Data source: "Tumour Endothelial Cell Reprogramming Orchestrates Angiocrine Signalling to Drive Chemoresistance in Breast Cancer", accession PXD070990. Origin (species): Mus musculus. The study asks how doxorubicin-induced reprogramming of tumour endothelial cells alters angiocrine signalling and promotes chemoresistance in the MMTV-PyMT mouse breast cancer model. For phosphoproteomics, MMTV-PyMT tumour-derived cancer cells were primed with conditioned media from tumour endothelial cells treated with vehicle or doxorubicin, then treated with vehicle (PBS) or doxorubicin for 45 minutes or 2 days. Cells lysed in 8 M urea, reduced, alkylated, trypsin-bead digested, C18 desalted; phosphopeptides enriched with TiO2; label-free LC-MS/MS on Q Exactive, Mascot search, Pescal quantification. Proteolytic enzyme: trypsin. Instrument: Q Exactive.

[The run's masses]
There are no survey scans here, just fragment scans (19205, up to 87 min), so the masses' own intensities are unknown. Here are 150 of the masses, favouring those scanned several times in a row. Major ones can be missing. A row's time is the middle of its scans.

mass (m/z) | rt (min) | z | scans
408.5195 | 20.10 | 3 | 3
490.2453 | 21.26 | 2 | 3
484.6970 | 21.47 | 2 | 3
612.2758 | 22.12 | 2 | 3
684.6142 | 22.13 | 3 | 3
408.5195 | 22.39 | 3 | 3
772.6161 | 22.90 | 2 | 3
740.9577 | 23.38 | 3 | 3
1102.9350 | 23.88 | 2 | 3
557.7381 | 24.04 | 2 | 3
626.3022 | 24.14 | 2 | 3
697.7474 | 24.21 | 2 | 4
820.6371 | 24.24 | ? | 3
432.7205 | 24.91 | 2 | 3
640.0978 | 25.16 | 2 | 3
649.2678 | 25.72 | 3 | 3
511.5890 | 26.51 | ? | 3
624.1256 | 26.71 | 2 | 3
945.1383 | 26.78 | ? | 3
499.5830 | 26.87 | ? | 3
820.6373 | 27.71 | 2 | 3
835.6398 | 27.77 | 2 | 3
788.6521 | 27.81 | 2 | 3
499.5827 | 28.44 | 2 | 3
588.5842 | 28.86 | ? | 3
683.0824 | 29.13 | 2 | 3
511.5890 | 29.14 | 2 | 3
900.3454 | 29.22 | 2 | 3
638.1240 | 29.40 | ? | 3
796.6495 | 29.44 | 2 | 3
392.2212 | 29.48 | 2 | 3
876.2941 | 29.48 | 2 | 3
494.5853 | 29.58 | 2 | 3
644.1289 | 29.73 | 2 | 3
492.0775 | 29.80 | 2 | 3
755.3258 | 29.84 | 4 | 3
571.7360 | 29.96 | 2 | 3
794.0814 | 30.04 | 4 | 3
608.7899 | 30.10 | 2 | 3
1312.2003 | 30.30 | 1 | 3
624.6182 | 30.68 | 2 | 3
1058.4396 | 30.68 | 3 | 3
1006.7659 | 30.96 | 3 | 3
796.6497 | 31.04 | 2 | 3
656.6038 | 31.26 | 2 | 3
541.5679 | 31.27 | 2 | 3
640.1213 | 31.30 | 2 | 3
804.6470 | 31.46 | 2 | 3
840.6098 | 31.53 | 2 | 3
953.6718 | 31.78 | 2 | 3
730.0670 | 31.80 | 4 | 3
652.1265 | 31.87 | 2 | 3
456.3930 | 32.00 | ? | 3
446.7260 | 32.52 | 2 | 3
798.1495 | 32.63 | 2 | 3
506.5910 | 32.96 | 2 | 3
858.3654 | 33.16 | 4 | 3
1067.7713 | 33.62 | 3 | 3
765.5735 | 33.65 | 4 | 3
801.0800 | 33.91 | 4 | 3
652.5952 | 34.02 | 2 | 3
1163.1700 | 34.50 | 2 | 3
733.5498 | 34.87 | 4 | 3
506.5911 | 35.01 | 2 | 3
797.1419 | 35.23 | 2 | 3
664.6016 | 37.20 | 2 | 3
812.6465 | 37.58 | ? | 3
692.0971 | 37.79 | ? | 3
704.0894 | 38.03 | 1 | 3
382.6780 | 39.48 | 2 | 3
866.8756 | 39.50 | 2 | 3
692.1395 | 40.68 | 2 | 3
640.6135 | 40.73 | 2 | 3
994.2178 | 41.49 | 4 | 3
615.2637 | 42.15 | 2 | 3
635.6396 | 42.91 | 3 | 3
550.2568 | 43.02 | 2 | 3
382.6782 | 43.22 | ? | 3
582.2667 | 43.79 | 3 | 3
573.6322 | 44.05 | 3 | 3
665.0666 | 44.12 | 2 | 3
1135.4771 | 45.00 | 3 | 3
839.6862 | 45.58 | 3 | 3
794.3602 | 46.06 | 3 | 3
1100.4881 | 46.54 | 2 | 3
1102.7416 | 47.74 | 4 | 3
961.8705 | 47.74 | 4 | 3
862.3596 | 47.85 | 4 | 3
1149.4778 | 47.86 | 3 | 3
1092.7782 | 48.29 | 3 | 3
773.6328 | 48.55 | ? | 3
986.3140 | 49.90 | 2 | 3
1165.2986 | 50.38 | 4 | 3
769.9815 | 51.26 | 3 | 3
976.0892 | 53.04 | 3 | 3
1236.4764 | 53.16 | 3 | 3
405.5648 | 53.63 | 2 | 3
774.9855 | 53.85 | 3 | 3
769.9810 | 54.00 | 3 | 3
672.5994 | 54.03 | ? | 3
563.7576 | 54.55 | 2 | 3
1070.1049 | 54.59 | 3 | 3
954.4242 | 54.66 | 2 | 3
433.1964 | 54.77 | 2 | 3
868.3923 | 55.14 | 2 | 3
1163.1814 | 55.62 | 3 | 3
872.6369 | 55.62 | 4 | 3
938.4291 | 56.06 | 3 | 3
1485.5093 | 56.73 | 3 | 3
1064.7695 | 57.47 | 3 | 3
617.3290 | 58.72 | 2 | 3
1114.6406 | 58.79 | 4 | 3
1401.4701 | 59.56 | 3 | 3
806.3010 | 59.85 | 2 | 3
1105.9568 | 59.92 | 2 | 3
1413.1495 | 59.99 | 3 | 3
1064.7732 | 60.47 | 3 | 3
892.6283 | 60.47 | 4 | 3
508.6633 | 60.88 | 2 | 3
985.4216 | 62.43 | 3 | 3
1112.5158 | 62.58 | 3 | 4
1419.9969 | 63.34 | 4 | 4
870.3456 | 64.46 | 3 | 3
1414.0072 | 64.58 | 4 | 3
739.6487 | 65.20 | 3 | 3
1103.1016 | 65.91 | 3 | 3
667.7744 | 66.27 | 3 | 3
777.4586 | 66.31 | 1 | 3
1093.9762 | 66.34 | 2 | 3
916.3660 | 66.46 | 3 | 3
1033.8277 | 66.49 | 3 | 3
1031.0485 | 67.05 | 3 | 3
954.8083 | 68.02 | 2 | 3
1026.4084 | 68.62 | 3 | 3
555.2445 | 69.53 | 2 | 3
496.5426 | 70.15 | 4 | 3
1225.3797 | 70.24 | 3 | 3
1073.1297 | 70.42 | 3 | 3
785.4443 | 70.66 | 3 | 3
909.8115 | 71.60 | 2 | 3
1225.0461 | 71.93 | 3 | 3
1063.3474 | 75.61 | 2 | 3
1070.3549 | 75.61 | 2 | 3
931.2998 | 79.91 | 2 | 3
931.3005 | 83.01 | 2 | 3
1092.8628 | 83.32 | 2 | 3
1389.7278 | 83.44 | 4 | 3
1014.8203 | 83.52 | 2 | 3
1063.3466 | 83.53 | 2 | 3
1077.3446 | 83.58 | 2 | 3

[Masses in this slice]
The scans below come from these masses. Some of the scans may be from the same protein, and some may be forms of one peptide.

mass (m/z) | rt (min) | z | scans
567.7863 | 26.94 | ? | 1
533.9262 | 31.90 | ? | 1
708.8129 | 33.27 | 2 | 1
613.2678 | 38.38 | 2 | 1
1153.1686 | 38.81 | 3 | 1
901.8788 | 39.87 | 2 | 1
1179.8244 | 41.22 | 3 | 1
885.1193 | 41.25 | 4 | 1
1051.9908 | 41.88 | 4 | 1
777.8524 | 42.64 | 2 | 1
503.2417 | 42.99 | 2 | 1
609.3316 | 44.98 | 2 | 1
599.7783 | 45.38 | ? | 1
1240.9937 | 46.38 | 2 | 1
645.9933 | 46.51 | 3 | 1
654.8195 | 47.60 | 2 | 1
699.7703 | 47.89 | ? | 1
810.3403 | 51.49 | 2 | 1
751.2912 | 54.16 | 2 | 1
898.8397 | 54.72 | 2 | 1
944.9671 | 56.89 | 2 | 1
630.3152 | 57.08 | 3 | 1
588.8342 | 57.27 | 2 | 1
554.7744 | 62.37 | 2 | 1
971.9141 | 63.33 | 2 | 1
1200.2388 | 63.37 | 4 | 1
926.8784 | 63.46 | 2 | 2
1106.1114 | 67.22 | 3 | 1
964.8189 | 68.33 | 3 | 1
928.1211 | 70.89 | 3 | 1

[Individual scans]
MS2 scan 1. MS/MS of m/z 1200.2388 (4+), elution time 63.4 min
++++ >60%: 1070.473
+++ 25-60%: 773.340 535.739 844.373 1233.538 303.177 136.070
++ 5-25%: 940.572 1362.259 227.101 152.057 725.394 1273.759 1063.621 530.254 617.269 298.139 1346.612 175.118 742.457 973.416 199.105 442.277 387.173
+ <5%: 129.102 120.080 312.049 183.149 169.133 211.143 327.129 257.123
Putative peptide: DNEC(cam)DS(ph)DAENEQNHDPNVEEFLQQQDTAVIYPEAPEEDQR [tentative, 40%]; alternatively DNEC(cam)DSDAENEQNHDPNVEEFLQQQDT(ph)AVIYPEAPEEDQR [doubtful, 15%]
Source protein: Zinc finger E-box-binding homeobox 1 (Zeb1, Q64318), if the peptide is right
Assignments (best match):
* 120.080 = Imm-F
* 175.118 = y(1)
* 199.105 = internal PE-CO
* 227.101 = internal PE
* 257.123 = internal QQ
* 298.139 = internal PEA
* 303.177 = y(2)
* 327.129 = internal DPN
* 387.173 = y(6)++
* 535.739 = y(9)++
* 617.269 = y(10)++
* 773.340 = y(6)
* 844.373 = y(7)
* 973.416 = y(8)
* 1070.473 = y(9)
* 1233.538 = y(10)
* 1346.612 = y(11)

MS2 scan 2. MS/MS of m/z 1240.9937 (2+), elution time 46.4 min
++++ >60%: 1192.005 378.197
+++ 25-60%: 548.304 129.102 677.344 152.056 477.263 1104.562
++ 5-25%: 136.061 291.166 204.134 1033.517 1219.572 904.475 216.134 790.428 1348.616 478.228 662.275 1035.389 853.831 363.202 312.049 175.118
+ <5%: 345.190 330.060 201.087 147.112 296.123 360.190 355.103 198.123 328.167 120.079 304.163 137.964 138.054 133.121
Putative peptide: SKFDS(ph)DEEDEDAENLEAVSSGK [confident, 99%]
Source protein: Arginine/serine-rich protein PNISR (Pnisr, A2AJT4)
Assignments:
* 120.079 = Imm-F
* 129.102 = y(1)-H2O
* 147.112 = y(1)
* 198.123 = b(2)-H2O
* 201.087 = internal AE
* 204.134 = y(2)
* 216.134 = b(2)
* 291.166 = y(3)
* 345.190 = b(3)-H2O
* 360.190 = y(4)-H2O
* 363.202 = b(3)
* 378.197 = y(4)
* 477.263 = y(5)
* 478.228 = b(4)
* 548.304 = y(6)
* 662.275 = b(6)-H3PO4
* 677.344 = y(7)
* 790.428 = y(8)
* 853.831 = b(15)-H3PO4++
* 904.475 = y(9)
* 1033.517 = y(10)
* 1035.389 = b(9)-H3PO4
* 1104.562 = y(11)
* 1192.005 = prec-H3PO4++
* 1219.572 = y(12)
* 1348.616 = y(13)

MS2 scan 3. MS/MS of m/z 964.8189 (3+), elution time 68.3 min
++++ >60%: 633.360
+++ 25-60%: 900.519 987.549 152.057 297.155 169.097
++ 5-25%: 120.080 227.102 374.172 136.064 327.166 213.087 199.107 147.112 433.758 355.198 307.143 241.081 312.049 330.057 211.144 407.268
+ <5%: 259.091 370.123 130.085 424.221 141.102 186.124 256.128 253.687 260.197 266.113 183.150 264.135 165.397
Putative peptide: VSAS(ph)PPPVTASTPAQFTSVSPAVPEFLK [doubtful, 25%]; alternatively VSASPPPVTASTPAQFTS(ph)VSPAVPEFLK [doubtful, 15%]; alternatively VS(ph)ASPPPVTASTPAQFTSVSPAVPEFLK [doubtful, 15%]; alternatively VSASPPPVTASTPAQFT(ph)SVSPAVPEFLK [doubtful, 10%]
Source protein: Myocardin-related transcription factor B (Mrtfb, P59759), if the peptide is right
Assignments (best match):
* 120.080 = Imm-F
* 130.085 = y(1)-NH3
* 147.112 = y(1)
* 169.097 = b(2)-H2O
* 199.107 = internal TP
* 227.102 = internal PE
* 256.128 = internal SPA
* 260.197 = y(2)
* 297.155 = internal PAQ
* 327.166 = b(4)-H3PO4
* 355.198 = internal VSPA
* 374.172 = internal PEF
* 407.268 = y(3)
* 424.221 = b(5)-H3PO4
* 633.360 = y(5)
* 900.519 = y(8)
* 987.549 = y(9)

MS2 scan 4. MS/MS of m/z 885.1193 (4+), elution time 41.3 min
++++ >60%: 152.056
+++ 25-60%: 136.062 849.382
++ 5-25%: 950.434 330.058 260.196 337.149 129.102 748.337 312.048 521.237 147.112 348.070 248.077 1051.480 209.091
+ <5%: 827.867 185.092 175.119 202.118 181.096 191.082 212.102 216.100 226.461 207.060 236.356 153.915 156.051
Putative peptide: EPQTTVVHNATDGIKGS(ph)TES(ph)C(cam)NTTTEDEDLK [doubtful, 10%]; alternatively EPQTTVVHNAT(ph)DGIKGSTES(ph)C(cam)NTTTEDEDLK [doubtful, 5%]; alternatively EPQTT(ph)VVHNATDGIKGSTES(ph)C(cam)NTTTEDEDLK [doubtful, 5%]; alternatively EPQTTVVHNAT(ph)DGIKGS(ph)TESC(cam)NTTTEDEDLK [doubtful, 5%]
Source protein: Isoform 3 of Calcium/calmodulin-dependent protein kinase type II subunit gamma (Camk2g, Q923T9-3) (or a close relative), if the peptide is right
Assignments (best match):
* 129.102 = y(1)-H2O
* 147.112 = y(1)
* 209.091 = b(2)-H2O
* 260.196 = y(2)
* 337.149 = b(3)-H2O
* 748.337 = y(6)
* 849.382 = y(7)
* 950.434 = y(8)
* 1051.480 = y(9)

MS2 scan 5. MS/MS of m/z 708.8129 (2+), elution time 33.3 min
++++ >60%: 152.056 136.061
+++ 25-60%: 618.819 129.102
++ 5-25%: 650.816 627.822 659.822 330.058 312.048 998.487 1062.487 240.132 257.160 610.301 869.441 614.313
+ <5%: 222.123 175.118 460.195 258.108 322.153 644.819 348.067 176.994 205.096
Putative peptide: KQELDLNS(ph)SM(ox)R [tentative, 50%]; alternatively KQELDLNSS(ph)M(ox)R [tentative, 40%]
Source protein: Protein PALS1 (Pals1, Q9JLB2)
Assignments (best match):
* 175.118 = y(1)
* 240.132 = b(2)-NH3
* 257.160 = b(2)
* 322.153 = y(2)
* 614.313 = b(5)
* 659.822 = prec-H3PO4++
* 1062.487 = y(9)-H3PO4

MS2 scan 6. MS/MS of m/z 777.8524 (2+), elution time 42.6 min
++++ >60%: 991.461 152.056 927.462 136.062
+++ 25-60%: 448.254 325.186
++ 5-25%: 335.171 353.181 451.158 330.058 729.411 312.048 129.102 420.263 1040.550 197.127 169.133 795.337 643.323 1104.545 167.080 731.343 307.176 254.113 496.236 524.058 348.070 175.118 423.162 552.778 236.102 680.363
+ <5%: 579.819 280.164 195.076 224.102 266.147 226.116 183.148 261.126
Putative peptide: SS(ph)PVLPVGSAM(ox)NGSR [tentative, 55%]; alternatively S(ph)SPVLPVGSAM(ox)NGSR [doubtful, 30%]
Source protein: Zinc finger E-box-binding homeobox 1 (Zeb1, Q64318)
Assignments (best match):
* 175.118 = y(1)
* 254.113 = b(3)-H3PO4
* 353.181 = b(4)-H3PO4
* 423.162 = a(4)
* 451.158 = b(4)
* 496.236 = y(10)++
* 552.778 = y(11)++
* 731.343 = y(8)-CH4SO
* 795.337 = y(8)
* 927.462 = y(10)-CH4SO
* 991.461 = y(10)
* 1040.550 = y(11)-CH4SO
* 1104.545 = y(11)

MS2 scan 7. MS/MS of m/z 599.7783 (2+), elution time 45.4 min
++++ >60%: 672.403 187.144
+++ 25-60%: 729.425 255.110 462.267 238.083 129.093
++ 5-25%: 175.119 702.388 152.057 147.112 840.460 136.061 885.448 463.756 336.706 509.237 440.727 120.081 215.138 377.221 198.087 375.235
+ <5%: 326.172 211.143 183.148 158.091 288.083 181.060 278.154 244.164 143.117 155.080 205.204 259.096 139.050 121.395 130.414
Putative peptide: SSS(ph)QGPLSSIR [leaning, 75%]; alternatively SS(ph)SQGPLSSIR [doubtful, 15%]; alternatively S(ph)SSQGPLSSIR [doubtful, 5%]
Source protein: SH3 domain-containing protein 19 (Sh3d19, A0A571BEF4)
Assignments (best match):
* 155.080 = internal GP
* 158.091 = y(1)-NH3
* 175.119 = y(1)
* 183.148 = internal PL-CO
* 211.143 = internal PL
* 336.706 = y(6)++
* 375.235 = y(3)
* 462.267 = y(4)
* 463.756 = y(9)-H3PO4++
* 672.403 = y(6)
* 729.425 = y(7)
* 840.460 = y(8)-NH3

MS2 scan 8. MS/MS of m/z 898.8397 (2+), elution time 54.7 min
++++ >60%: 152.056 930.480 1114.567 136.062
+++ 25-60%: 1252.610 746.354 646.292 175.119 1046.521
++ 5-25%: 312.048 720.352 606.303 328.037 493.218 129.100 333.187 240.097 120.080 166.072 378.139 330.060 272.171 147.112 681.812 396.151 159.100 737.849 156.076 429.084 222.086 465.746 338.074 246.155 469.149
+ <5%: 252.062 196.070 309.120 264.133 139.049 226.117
Putative peptide: S(ph)C(cam)TSS(ph)PSPLNLC(cam)SAR [leaning, 80%]; alternatively S(ph)C(cam)TS(ph)SPSPLNLC(cam)SAR [doubtful, 15%]
Source protein: Zinc finger E-box-binding homeobox 1 (Zeb1, Q64318)
Assignments (best match):
* 175.119 = y(1)
* 246.155 = y(2)
* 328.037 = b(2)
* 333.187 = y(3)
* 429.084 = b(3)
* 465.746 = y(8)++
* 493.218 = y(4)
* 606.303 = y(5)
* 720.352 = y(6)
* 930.480 = y(8)
* 1114.567 = y(10)

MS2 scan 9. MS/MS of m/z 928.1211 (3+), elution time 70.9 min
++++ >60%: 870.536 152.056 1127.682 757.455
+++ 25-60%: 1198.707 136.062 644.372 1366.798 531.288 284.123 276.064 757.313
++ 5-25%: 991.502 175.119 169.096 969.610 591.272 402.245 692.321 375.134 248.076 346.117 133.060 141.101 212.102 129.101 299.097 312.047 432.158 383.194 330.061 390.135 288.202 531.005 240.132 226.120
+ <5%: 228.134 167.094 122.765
Putative peptide: DC(cam)VGPEVENAC(cam)ANPAAGTVILLENLR [confident, 99%]
Source protein: Phosphoglycerate kinase 1 (Pgk1, P09411)
Assignments:
* 141.101 = internal PA-CO
* 169.096 = internal PA
* 175.119 = y(1)
* 212.102 = internal NP
* 228.134 = internal NL
* 240.132 = internal PAA
* 276.064 = b(2)
* 284.123 = internal GPE
* 288.202 = y(2)
* 346.117 = internal NAC(cam)
* 375.134 = b(3)
* 383.194 = internal VGPE
* 402.245 = y(3)
* 432.158 = b(4)
* 531.288 = y(4)
* 644.372 = y(5)
* 757.313 = b(7)
* 757.455 = y(6)
* 870.536 = y(7)
* 969.610 = y(8)
* 1127.682 = y(10)
* 1198.707 = y(11)
* 1366.798 = y(13)

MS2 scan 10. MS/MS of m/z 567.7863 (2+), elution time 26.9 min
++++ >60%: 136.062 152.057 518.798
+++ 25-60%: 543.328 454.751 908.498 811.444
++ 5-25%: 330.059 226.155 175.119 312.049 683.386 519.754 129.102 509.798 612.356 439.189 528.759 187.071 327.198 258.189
Putative peptide: KPGAAS(ph)PLASR [confident, 99%]
Source protein: Protocadherin gamma-C3 (Pcdhgc3, Q91XX1)
Assignments:
* 175.119 = y(1)
* 226.155 = b(2)
* 454.751 = y(10)-H3PO4++
* 518.798 = prec-H3PO4++
* 543.328 = y(5)
* 612.356 = y(6)-H3PO4
* 683.386 = y(7)-H3PO4
* 811.444 = y(9)-H3PO4
* 908.498 = y(10)-H3PO4

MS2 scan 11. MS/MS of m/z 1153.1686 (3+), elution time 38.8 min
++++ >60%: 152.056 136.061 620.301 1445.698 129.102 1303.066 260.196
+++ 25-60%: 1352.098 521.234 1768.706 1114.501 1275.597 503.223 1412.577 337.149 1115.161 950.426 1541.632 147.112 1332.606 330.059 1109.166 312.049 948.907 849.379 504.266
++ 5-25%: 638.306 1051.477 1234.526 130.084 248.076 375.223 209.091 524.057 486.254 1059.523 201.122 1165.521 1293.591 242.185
Putative peptide: EPQTTVVHNATDGIKGS(ph)TESC(cam)NTTTEDEDLK [leaning, 75%]; alternatively EPQTTVVHNATDGIKGST(ph)ESC(cam)NTTTEDEDLK [doubtful, 15%]
Source protein: Isoform 3 of Calcium/calmodulin-dependent protein kinase type II subunit gamma (Camk2g, Q923T9-3) (or a close relative)
Assignments (best match):
* 129.102 = y(1)-H2O
* 130.084 = y(1)-NH3
* 147.112 = y(1)
* 201.122 = internal TV
* 209.091 = b(2)-H2O
* 242.185 = y(2)-H2O
* 260.196 = y(2)
* 337.149 = b(3)-H2O
* 375.223 = y(3)
* 486.254 = y(4)-H2O
* 504.266 = y(4)
* 638.306 = b(6)-H2O
* 849.379 = y(7)
* 948.907 = y(17)-H3PO4++
* 950.426 = y(8)
* 1051.477 = y(9)
* 1059.523 = b(10)-H2O
* 1165.521 = y(10)
* 1234.526 = y(23)-H3PO4++
* 1275.597 = b(12)-H2O
* 1293.591 = b(12)
* 1303.066 = y(24)-H3PO4++
* 1332.606 = b(13)-H2O
* 1412.577 = y(12)
* 1445.698 = b(14)-H2O
* 1541.632 = y(13)
* 1768.706 = y(16)-H3PO4

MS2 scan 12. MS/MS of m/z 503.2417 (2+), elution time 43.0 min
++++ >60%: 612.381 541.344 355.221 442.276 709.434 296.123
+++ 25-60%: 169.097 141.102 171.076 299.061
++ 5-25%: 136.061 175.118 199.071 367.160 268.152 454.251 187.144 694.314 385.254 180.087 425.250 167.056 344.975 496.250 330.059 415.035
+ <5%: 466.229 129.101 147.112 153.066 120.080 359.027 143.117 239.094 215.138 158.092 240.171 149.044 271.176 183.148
Putative peptide: S(ph)EPAVGPLR [confident, 99%]
Source protein: Sorbin and SH3 domain-containing protein 2 (Sorbs2, Q3UTJ2)
Assignments:
* 141.102 = internal PA-CO
* 158.092 = y(1)-NH3
* 169.097 = internal PA
* 175.118 = y(1)
* 199.071 = b(2)-H3PO4
* 271.176 = y(5)++
* 296.123 = b(3)-H3PO4
* 355.221 = y(7)++
* 367.160 = b(4)-H3PO4
* 385.254 = y(3)
* 425.250 = y(4)-NH3
* 442.276 = y(4)
* 454.251 = prec-H3PO4++
* 466.229 = b(5)-H3PO4
* 541.344 = y(5)
* 612.381 = y(6)
* 709.434 = y(7)

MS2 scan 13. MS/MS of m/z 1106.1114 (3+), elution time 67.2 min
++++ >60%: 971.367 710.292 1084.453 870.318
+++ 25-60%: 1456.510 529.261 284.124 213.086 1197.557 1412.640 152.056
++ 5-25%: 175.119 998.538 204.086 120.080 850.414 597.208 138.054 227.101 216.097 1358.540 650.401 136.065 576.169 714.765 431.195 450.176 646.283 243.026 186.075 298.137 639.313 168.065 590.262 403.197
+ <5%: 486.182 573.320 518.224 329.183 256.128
Putative peptide: (pyro)-QGT(ph)PEASSHDENGTPDAFSQLLTC(cam)PYC(cam)DR [leaning, 70%]; alternatively (pyro)-QGTPEAS(ph)SHDENGTPDAFSQLLTC(cam)PYC(cam)DR [doubtful, 5%]; alternatively (pyro)-QGTPEASSHDENGT(ph)PDAFSQLLTC(cam)PYC(cam)DR [doubtful, 5%]; alternatively (pyro)-QGTPEASS(ph)HDENGTPDAFSQLLTC(cam)PYC(cam)DR [doubtful, 5%]
Source protein: Zinc finger E-box-binding homeobox 1 (Zeb1, Q64318)
Assignments (best match):
* 120.080 = Imm-F
* 175.119 = y(1)
* 213.086 = internal PD
* 216.097 = internal SQ
* 227.101 = internal PE
* 256.128 = internal GTP
* 284.124 = internal PDA
* 298.137 = internal PEA
* 329.183 = internal SQL
* 431.195 = internal PDAF
* 450.176 = y(3)
* 518.224 = internal PDAFS
* 576.169 = b(5)
* 590.262 = y(9)-H2O++
* 646.283 = internal PDAFSQ
* 710.292 = y(5)
* 870.318 = y(6)
* 971.367 = y(7)
* 1084.453 = y(8)
* 1412.640 = y(11)
* 1456.510 = b(14)-H2O

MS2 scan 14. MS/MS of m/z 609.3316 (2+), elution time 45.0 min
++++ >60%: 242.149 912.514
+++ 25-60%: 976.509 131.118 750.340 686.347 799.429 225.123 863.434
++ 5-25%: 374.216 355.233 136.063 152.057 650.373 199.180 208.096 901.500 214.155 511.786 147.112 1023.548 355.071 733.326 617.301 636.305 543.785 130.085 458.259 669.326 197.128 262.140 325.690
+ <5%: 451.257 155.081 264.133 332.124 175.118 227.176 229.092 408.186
Putative peptide: IQLINNM(ox)LDK [confident, 98%]
Source protein: Phosphoglycerate kinase 1 (Pgk1, P09411)
Assignments:
* 130.085 = y(1)-NH3
* 147.112 = y(1)
* 199.180 = internal LI-CO
* 214.155 = a(2)
* 225.123 = b(2)-NH3
* 227.176 = internal LI
* 229.092 = internal NN
* 242.149 = b(2)
* 262.140 = y(2)
* 355.233 = b(3)
* 458.259 = y(4)-CH4SO
* 543.785 = y(9)-H2O++
* 636.305 = y(5)
* 686.347 = y(6)-CH4SO
* 733.326 = y(6)-NH3
* 750.340 = y(6)
* 799.429 = y(7)-CH4SO
* 863.434 = y(7)
* 912.514 = y(8)-CH4SO
* 976.509 = y(8)

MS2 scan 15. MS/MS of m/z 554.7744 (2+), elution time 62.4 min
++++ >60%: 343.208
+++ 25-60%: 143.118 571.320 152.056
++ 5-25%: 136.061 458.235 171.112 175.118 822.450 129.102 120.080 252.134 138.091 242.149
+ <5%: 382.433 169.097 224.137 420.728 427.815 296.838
Putative peptide: GLS(ph)SILDPAR [tentative, 55%]; alternatively GLSS(ph)ILDPAR [tentative, 45%]
Source protein: Rho guanine nucleotide exchange factor 1 (Arhgef1, Q61210)
Assignments (best match):
* 143.118 = a(2)
* 169.097 = internal PA
* 171.112 = b(2)
* 175.118 = y(1)
* 343.208 = y(3)
* 420.728 = y(8)-H3PO4++
* 458.235 = y(4)
* 571.320 = y(5)

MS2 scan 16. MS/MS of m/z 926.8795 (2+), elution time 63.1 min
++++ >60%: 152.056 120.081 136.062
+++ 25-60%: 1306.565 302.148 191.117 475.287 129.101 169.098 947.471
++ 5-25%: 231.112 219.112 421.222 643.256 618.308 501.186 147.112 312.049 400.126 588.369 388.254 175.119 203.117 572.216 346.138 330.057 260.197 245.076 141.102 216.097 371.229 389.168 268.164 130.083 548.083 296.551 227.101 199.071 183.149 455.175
Putative peptide: AFT(ph)FDDEDDELSQLK [confident, 99%]
Source protein: Spermatogenesis-defective protein 39 homolog (Vipas39, Q8BGQ1)
Assignments:
* 120.081 = Imm-F
* 129.101 = y(1)-H2O
* 147.112 = y(1)
* 191.117 = a(2)
* 216.097 = internal SQ
* 219.112 = b(2)
* 245.076 = internal DE
* 260.197 = y(2)
* 302.148 = b(3)-H3PO4
* 371.229 = y(3)-NH3
* 388.254 = y(3)
* 400.126 = b(3)
* 475.287 = y(4)
* 588.369 = y(5)
* 947.471 = y(8)
* 1306.565 = y(11)

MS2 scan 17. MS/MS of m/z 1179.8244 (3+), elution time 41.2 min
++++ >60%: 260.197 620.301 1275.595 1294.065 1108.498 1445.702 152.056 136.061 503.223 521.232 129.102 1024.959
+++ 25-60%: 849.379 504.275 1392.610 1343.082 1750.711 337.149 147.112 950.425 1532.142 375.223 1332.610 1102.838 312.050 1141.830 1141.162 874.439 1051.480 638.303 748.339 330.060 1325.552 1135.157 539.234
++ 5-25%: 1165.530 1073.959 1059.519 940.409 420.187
Putative peptide: EPQTTVVHNATDGIKGS(ph)TES(ph)C(cam)NTTTEDEDLK [doubtful, 25%]; alternatively EPQTTVVHNATDGIKGS(ph)T(ph)ESC(cam)NTTTEDEDLK [doubtful, 15%]; alternatively EPQTTVVHNATDGIKGST(ph)ES(ph)C(cam)NTTTEDEDLK [doubtful, 10%]; alternatively EPQTT(ph)VVHNATDGIKGS(ph)TESC(cam)NTTTEDEDLK [doubtful, 5%]
Source protein: Isoform 3 of Calcium/calmodulin-dependent protein kinase type II subunit gamma (Camk2g, Q923T9-3) (or a close relative), if the peptide is right
Assignments (best match):
* 129.102 = y(1)-H2O
* 147.112 = y(1)
* 260.197 = y(2)
* 337.149 = b(3)-H2O
* 375.223 = y(3)
* 504.275 = y(4)
* 638.303 = b(6)-H2O
* 748.339 = y(6)
* 849.379 = y(7)
* 874.439 = b(8)-H2O
* 950.425 = y(8)
* 1051.480 = y(9)
* 1059.519 = b(10)-H2O
* 1073.959 = y(19)-H3PO4++
* 1165.530 = y(10)
* 1275.595 = b(12)-H2O
* 1325.552 = y(11)
* 1332.610 = b(13)-H2O
* 1392.610 = y(25)-H3PO4++
* 1445.702 = b(14)-H2O

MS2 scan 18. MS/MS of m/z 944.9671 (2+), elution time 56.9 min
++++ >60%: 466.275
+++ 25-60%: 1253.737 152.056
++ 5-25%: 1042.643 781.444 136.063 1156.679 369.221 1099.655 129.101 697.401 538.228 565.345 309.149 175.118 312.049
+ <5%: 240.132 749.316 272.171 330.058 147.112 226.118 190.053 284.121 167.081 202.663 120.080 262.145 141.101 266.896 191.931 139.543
Putative peptide: GGDPAAS(ph)PGGPPLGLVPPPR [confident, 99%]
Source protein: Hypermethylated in cancer 1 protein (Hic1, Q9R1Y5)
Assignments:
* 175.118 = y(1)
* 240.132 = internal PAA
* 272.171 = y(2)
* 284.121 = internal DPA
* 369.221 = y(3)
* 466.275 = y(4)
* 538.228 = b(7)-H3PO4
* 565.345 = y(5)
* 697.401 = y(15)-H3PO4++
* 749.316 = b(10)-H3PO4
* 781.444 = y(17)-H3PO4++
* 1042.643 = y(10)
* 1099.655 = y(11)
* 1156.679 = y(12)
* 1253.737 = y(13)

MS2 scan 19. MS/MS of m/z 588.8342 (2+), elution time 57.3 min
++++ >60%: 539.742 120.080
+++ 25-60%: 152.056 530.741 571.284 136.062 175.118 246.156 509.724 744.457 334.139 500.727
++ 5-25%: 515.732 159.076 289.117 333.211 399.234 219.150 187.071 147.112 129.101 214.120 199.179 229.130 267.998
Putative peptide: DAFVAIVQSVK [leaning, 75%]
Source protein: Annexin A6 (Anxa6, P14824), if the peptide is right
Assignments:
* 120.080 = Imm-F
* 129.101 = y(1)-H2O
* 147.112 = y(1)
* 159.076 = a(2)
* 187.071 = b(2)
* 333.211 = y(3)
* 334.139 = b(3)
* 744.457 = y(7)

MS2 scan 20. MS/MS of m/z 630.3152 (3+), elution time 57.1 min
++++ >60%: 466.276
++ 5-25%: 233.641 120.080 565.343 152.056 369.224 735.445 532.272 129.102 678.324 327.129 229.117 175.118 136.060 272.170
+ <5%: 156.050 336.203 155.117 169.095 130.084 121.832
Same neutral mass as scan 18, at another charge and at about the same time. The peaks in common include that scan's y(1), y(2), y(3), y(4) and y(5).
Putative peptide: GGDPAAS(ph)PGGPPLGLVPPPR [fairly confident, 90%]
Source protein: Hypermethylated in cancer 1 protein (Hic1, Q9R1Y5)
Assignments:
* 169.095 = internal PA
* 175.118 = y(1)
* 233.641 = y(4)++
* 272.170 = y(2)
* 327.129 = b(4)
* 369.224 = y(3)
* 466.276 = y(4)
* 565.343 = y(5)
* 735.445 = y(7)

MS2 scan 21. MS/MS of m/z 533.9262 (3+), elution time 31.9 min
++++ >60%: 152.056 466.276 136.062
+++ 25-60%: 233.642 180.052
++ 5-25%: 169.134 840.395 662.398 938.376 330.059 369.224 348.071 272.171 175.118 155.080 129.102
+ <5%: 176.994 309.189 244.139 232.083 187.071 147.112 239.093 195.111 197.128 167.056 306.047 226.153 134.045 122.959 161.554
Putative peptide: RSS(ph)VNGEAGPVPPPR [leaning, 80%]; alternatively RS(ph)SVNGEAGPVPPPR [doubtful, 5%]
Source protein: EH domain-binding protein 1-like protein 1 (Ehbp1l1, Q99MS7)
Assignments (best match):
* 155.080 = internal GP
* 169.134 = internal PV-CO
* 175.118 = y(1)
* 187.071 = internal GE
* 195.111 = internal PP
* 197.128 = internal PV
* 233.642 = y(4)++
* 244.139 = b(2)
* 272.171 = y(2)
* 369.224 = y(3)
* 466.276 = y(4)
* 662.398 = y(6)
* 840.395 = b(9)-H3PO4
* 938.376 = b(9)

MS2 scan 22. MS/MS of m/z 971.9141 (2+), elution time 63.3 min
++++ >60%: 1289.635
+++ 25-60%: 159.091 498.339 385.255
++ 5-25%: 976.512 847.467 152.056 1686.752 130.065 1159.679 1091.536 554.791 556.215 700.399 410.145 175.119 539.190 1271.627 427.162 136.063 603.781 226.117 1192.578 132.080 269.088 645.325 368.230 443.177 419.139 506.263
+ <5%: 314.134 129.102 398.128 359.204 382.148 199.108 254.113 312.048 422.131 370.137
Putative peptide: WS(ph)GNEPTDEFSDLPLR [confident, 99%]
Source protein: DISP complex protein LRCH3 (Lrch3, Q8BVU0)
Assignments:
* 159.091 = Imm-W
* 175.119 = y(1)
* 199.108 = internal PT
* 314.134 = internal PTD
* 368.230 = y(3)-NH3
* 385.255 = y(3)
* 443.177 = internal EPTD
* 498.339 = y(4)
* 556.215 = b(5)-H3PO4
* 645.325 = y(11)++
* 700.399 = y(6)
* 847.467 = y(7)
* 976.512 = y(8)
* 1091.536 = y(9)
* 1192.578 = y(10)
* 1271.627 = y(11)-H2O
* 1289.635 = y(11)

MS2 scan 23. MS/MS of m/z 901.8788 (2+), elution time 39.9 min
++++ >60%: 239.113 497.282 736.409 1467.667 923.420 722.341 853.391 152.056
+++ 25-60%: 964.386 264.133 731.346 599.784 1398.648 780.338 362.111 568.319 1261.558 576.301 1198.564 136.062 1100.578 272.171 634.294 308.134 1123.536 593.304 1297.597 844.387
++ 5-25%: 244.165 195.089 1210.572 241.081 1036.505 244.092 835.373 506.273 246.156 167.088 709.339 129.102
Putative peptide: ENPPS(ph)PPTS(ph)PAAPQPR [leaning, 80%]; alternatively ENPPS(ph)PPT(ph)SPAAPQPR [doubtful, 10%]
Source protein: Swi5-dependent recombination DNA repair protein 1 homolog (Sfr1, Q8BP27)
Assignments (best match):
* 244.092 = b(2)
* 272.171 = y(2)
* 362.111 = internal PPS(ph)
* 497.282 = y(4)
* 568.319 = y(5)
* 599.784 = y(11)++
* 634.294 = y(12)-H3PO4++
* 731.346 = y(14)-H3PO4++
* 736.409 = y(7)
* 780.338 = y(14)++
* 1100.578 = y(11)-H3PO4
* 1198.564 = y(11)

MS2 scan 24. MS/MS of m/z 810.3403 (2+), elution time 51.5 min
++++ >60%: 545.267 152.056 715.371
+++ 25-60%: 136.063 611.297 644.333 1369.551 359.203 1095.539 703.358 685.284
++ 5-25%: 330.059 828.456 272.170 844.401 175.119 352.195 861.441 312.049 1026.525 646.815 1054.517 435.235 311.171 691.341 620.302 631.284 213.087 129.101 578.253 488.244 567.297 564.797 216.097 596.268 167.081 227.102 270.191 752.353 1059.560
Putative peptide: LAS(ph)GSS(ph)ELAVGESPR [leaning, 65%]; alternatively LASGS(ph)S(ph)ELAVGESPR [doubtful, 30%]
Source protein: Sorting nexin 7 (Snx7, F8WI30)
Assignments (best match):
* 175.119 = y(1)
* 272.170 = y(2)
* 311.171 = b(4)-H3PO4
* 359.203 = y(3)
* 488.244 = y(4)
* 545.267 = y(5)
* 644.333 = y(6)
* 715.371 = y(7)
* 828.456 = y(8)
* 1026.525 = y(10)-H3PO4

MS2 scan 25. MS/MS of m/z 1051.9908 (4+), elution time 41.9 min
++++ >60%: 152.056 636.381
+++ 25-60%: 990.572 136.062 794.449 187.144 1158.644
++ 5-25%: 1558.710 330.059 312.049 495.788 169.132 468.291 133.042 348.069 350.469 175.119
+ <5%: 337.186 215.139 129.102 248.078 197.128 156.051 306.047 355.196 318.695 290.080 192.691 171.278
Putative peptide: TLC(cam)EEEDEGHIRPQQAAARPSSAEDTS(ph)PAPVSAPAPPVR selected as M+1 [doubtful, 35%]; alternatively TLC(cam)EEEDEGHIRPQQAAARPSS(ph)AEDTSPAPVSAPAPPVR selected as M+1 [doubtful, 10%]; alternatively TLC(cam)EEEDEGHIRPQQAAARPS(ph)SAEDTSPAPVSAPAPPVR selected as M+1 [doubtful, 10%]
Source protein: EH domain-binding protein 1-like protein 1 (Ehbp1l1, Q99MS7), if the peptide is right
Assignments (best match):
* 133.042 = Imm-C(cam)
* 175.119 = y(1)
* 187.144 = a(2)
* 197.128 = b(2)-H2O
* 215.139 = b(2)
* 290.080 = internal C(cam)E
* 318.695 = y(6)++
* 337.186 = internal APAP
* 355.196 = internal APVS
* 468.291 = y(4)
* 495.788 = y(10)++
* 636.381 = y(6)
* 794.449 = y(8)
* 990.572 = y(10)
* 1558.710 = b(29)-H3PO4++

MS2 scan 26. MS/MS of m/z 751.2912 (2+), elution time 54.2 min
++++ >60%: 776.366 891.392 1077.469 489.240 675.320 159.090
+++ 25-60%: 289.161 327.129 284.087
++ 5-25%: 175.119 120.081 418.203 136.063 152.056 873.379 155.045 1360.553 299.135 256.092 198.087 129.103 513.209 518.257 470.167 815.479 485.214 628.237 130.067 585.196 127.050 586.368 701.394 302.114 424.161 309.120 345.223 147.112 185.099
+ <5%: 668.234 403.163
Putative peptide: AS(ph)GEWDTWAENR [confident, 99%]
Source protein: SH3 domain-containing protein 19 (Sh3d19, A0A571BEF4)
Assignments:
* 159.090 = Imm-W
* 175.119 = y(1)
* 198.087 = b(3)-H3PO4
* 289.161 = y(2)
* 302.114 = internal WD
* 327.129 = b(4)-H3PO4
* 403.163 = internal WDT
* 418.203 = y(3)
* 489.240 = y(4)
* 513.209 = b(5)-H3PO4
* 628.237 = b(6)-H3PO4
* 675.320 = y(5)
* 776.366 = y(6)
* 873.379 = y(7)-H2O
* 891.392 = y(7)
* 1077.469 = y(8)

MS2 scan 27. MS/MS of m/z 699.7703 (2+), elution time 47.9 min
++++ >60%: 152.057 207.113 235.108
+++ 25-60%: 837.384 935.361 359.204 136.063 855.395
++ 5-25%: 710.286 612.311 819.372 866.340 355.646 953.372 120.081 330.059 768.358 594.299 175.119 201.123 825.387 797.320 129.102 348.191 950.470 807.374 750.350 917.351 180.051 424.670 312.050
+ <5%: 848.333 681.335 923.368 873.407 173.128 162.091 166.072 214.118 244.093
Putative peptide: SFIS(ph)SSPSS(ph)PSR [tentative, 55%]; alternatively SFISS(ph)SPSS(ph)PSR [doubtful, 30%]; alternatively SFIS(ph)SSPS(ph)SPSR [doubtful, 10%]
Source protein: Sorbin and SH3 domain-containing protein 2 (Sorbs2, Q3UTJ2)
Assignments (best match):
* 120.081 = Imm-F
* 175.119 = y(1)
* 207.113 = a(2)
* 235.108 = b(2)
* 348.191 = b(3)
* 355.646 = y(6)++
* 359.204 = y(3)
* 612.311 = y(6)-H3PO4
* 710.286 = y(6)
* 797.320 = y(7)
* 866.340 = y(8)-H2O
* 953.372 = y(9)-H3PO4

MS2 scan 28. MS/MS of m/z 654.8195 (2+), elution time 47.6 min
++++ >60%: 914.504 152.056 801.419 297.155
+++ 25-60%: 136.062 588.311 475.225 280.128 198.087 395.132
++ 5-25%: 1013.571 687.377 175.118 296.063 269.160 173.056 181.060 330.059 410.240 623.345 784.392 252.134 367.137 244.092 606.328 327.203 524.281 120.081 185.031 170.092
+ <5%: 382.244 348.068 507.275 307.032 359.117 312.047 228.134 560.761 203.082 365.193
Putative peptide: S(ph)QVINVIGNER [confident, 99%]
Source protein: Dedicator of cytokinesis protein 1 (Dock1, Q8BUR4)
Assignments:
* 175.118 = y(1)
* 198.087 = b(2)-H3PO4
* 228.134 = internal QV
* 244.092 = internal NE
* 296.063 = b(2)
* 297.155 = b(3)-H3PO4
* 327.203 = internal VIN
* 367.137 = a(3)
* 395.132 = b(3)
* 410.240 = b(4)-H3PO4
* 475.225 = y(4)
* 524.281 = b(5)-H3PO4
* 588.311 = y(5)
* 623.345 = b(6)-H3PO4
* 687.377 = y(6)
* 784.392 = y(7)-NH3
* 801.419 = y(7)
* 914.504 = y(8)
* 1013.571 = y(9)

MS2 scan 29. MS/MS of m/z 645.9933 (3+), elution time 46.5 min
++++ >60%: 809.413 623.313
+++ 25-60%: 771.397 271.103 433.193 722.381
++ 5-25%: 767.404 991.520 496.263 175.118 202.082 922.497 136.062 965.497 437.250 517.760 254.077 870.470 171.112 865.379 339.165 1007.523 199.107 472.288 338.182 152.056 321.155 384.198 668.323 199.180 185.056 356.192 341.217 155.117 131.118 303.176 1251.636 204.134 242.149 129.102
Putative peptide: IQTNNNPFHVPIEEQR [fairly confident, 90%]
Source protein: Transcription factor p65 (Rela, Q04207)
Assignments:
* 175.118 = y(1)
* 242.149 = b(2)
* 303.176 = y(2)
* 771.397 = y(6)
* 870.470 = y(7)
* 1007.523 = y(8)
* 1251.636 = y(10)

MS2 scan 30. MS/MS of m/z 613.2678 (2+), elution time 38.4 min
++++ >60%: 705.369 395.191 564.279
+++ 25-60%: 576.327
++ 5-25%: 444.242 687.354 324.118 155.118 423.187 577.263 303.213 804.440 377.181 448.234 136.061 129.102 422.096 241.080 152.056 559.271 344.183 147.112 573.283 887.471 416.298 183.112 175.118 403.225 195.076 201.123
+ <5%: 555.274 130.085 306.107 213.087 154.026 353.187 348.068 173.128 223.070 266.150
Putative peptide: (pyro)-QET(ph)VEC(cam)LRK [confident, 99%]
Source protein: Isoform 3 of Calcium/calmodulin-dependent protein kinase type II subunit gamma (Camk2g, Q923T9-3) (or a close relative)
Assignments:
* 129.102 = y(1)-H2O
* 130.085 = y(1)-NH3
* 147.112 = y(1)
* 213.087 = a(2)
* 223.070 = b(2)-H2O
* 241.080 = b(2)
* 303.213 = y(2)
* 324.118 = b(3)-H3PO4
* 344.183 = y(5)-H2O++
* 353.187 = y(5)++
* 416.298 = y(3)
* 422.096 = b(3)
* 423.187 = b(4)-H3PO4
* 444.242 = y(7)-H3PO4++
* 564.279 = prec-H3PO4++
* 576.327 = y(4)
* 687.354 = y(5)-H2O
* 705.369 = y(5)
* 804.440 = y(6)
* 887.471 = y(7)-H3PO4

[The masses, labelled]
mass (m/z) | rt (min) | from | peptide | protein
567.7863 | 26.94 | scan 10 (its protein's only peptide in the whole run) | KPGAAS(ph)PLASR | Pcdhgc3 (rests on one peptide)
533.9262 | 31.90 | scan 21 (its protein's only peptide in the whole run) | RSS(ph)VNGEAGPVPPPR (site uncertain) | Ehbp1l1 (rests on one peptide)
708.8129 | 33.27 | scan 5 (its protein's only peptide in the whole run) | KQELDLNS(ph)SM(ox)R (site uncertain) | Pals1 (rests on one peptide)
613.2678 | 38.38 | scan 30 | (pyro)-QET(ph)VEC(cam)LRK | Camk2g (or a close relative)
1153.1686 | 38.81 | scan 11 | EPQTTVVHNATDGIKGS(ph)TESC(cam)NTTTEDEDLK (site uncertain) | Camk2g (or a close relative)
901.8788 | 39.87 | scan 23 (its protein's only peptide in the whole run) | ENPPS(ph)PPTS(ph)PAAPQPR (site uncertain) | Sfr1 (rests on one peptide)
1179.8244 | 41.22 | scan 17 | EPQTTVVHNATDGIKGS(ph)TES(ph)C(cam)NTTTEDEDLK (only a guess) | Camk2g (or a close relative), if the peptide is right
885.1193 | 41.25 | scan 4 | EPQTTVVHNATDGIKGS(ph)TES(ph)C(cam)NTTTEDEDLK (only a guess) | Camk2g (or a close relative), if the peptide is right
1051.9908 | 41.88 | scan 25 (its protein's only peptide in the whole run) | TLC(cam)EEEDEGHIRPQQAAARPSSAEDTS(ph)PAPVSAPAPPVR selected as M+1 (only a guess) | Ehbp1l1, if the peptide is right (rests on one peptide)
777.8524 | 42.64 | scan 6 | SS(ph)PVLPVGSAM(ox)NGSR (site uncertain) | Zeb1
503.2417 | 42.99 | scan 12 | S(ph)EPAVGPLR | Sorbs2
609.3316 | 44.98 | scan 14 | IQLINNM(ox)LDK | Pgk1
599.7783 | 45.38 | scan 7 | SSS(ph)QGPLSSIR (site uncertain) | Sh3d19
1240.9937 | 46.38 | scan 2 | SKFDS(ph)DEEDEDAENLEAVSSGK | Pnisr
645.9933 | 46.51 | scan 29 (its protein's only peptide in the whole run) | IQTNNNPFHVPIEEQR | Rela (rests on one peptide)
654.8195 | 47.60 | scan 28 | S(ph)QVINVIGNER | Dock1
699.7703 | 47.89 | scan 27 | SFIS(ph)SSPSS(ph)PSR (site uncertain) | Sorbs2
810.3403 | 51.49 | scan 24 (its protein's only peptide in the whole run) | LAS(ph)GSS(ph)ELAVGESPR (site uncertain) | Snx7 (rests on one peptide)
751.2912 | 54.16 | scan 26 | AS(ph)GEWDTWAENR | Sh3d19
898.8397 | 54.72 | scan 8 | S(ph)C(cam)TSS(ph)PSPLNLC(cam)SAR (site uncertain) | Zeb1
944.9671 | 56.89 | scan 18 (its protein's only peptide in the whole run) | GGDPAAS(ph)PGGPPLGLVPPPR | Hic1 (rests on one peptide)
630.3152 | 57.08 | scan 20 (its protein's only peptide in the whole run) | GGDPAAS(ph)PGGPPLGLVPPPR | Hic1 (rests on one peptide)
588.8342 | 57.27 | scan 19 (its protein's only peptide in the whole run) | DAFVAIVQSVK (uncertain) | Anxa6, if the peptide is right (rests on one peptide)
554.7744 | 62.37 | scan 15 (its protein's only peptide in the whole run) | GLS(ph)SILDPAR (site uncertain) | Arhgef1 (rests on one peptide)
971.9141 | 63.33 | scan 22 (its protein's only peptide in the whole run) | WS(ph)GNEPTDEFSDLPLR | Lrch3 (rests on one peptide)
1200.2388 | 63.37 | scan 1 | DNEC(cam)DS(ph)DAENEQNHDPNVEEFLQQQDTAVIYPEAPEEDQR (only a guess) | Zeb1, if the peptide is right
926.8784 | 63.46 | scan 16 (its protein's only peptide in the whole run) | AFT(ph)FDDEDDELSQLK | Vipas39 (rests on one peptide)
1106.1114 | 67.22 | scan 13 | (pyro)-QGT(ph)PEASSHDENGTPDAFSQLLTC(cam)PYC(cam)DR (site uncertain) | Zeb1
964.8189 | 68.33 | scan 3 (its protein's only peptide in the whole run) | VSAS(ph)PPPVTASTPAQFTSVSPAVPEFLK (only a guess) | Mrtfb, if the peptide is right (rests on one peptide)
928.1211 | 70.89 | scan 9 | DC(cam)VGPEVENAC(cam)ANPAAGTVILLENLR | Pgk1

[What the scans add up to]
- Scans 6, 8 and 13: 3 peptides of Zinc finger E-box-binding homeobox 1 (Zeb1, Q64318). These scans cover residues 129-157 and 663-692 of its 1117 residues. Scan 1 may belong here too.
- Scans 7 and 26: 2 peptides of SH3 domain-containing protein 19 (Sh3d19, A0A571BEF4). These scans cover residues 49-59 and 340-351 of its 1065 residues.
- Scans 9 and 14: 2 peptides of Phosphoglycerate kinase 1 (Pgk1, P09411). These scans cover residues 98-123 and 221-230 of its 417 residues.
- Scans 11 and 30: 2 peptides of Isoform 3 of Calcium/calmodulin-dependent protein kinase type II subunit gamma (Camk2g, Q923T9-3). These scans cover residues 285-293 and 331-361 of its 495 residues. Each could also come from a close relative. Scans 4 and 17 may belong here too.
- Scans 12 and 27: 2 peptides of Sorbin and SH3 domain-containing protein 2 (Sorbs2, Q3UTJ2). These scans cover residues 339-347 and 374-385 of its 1180 residues.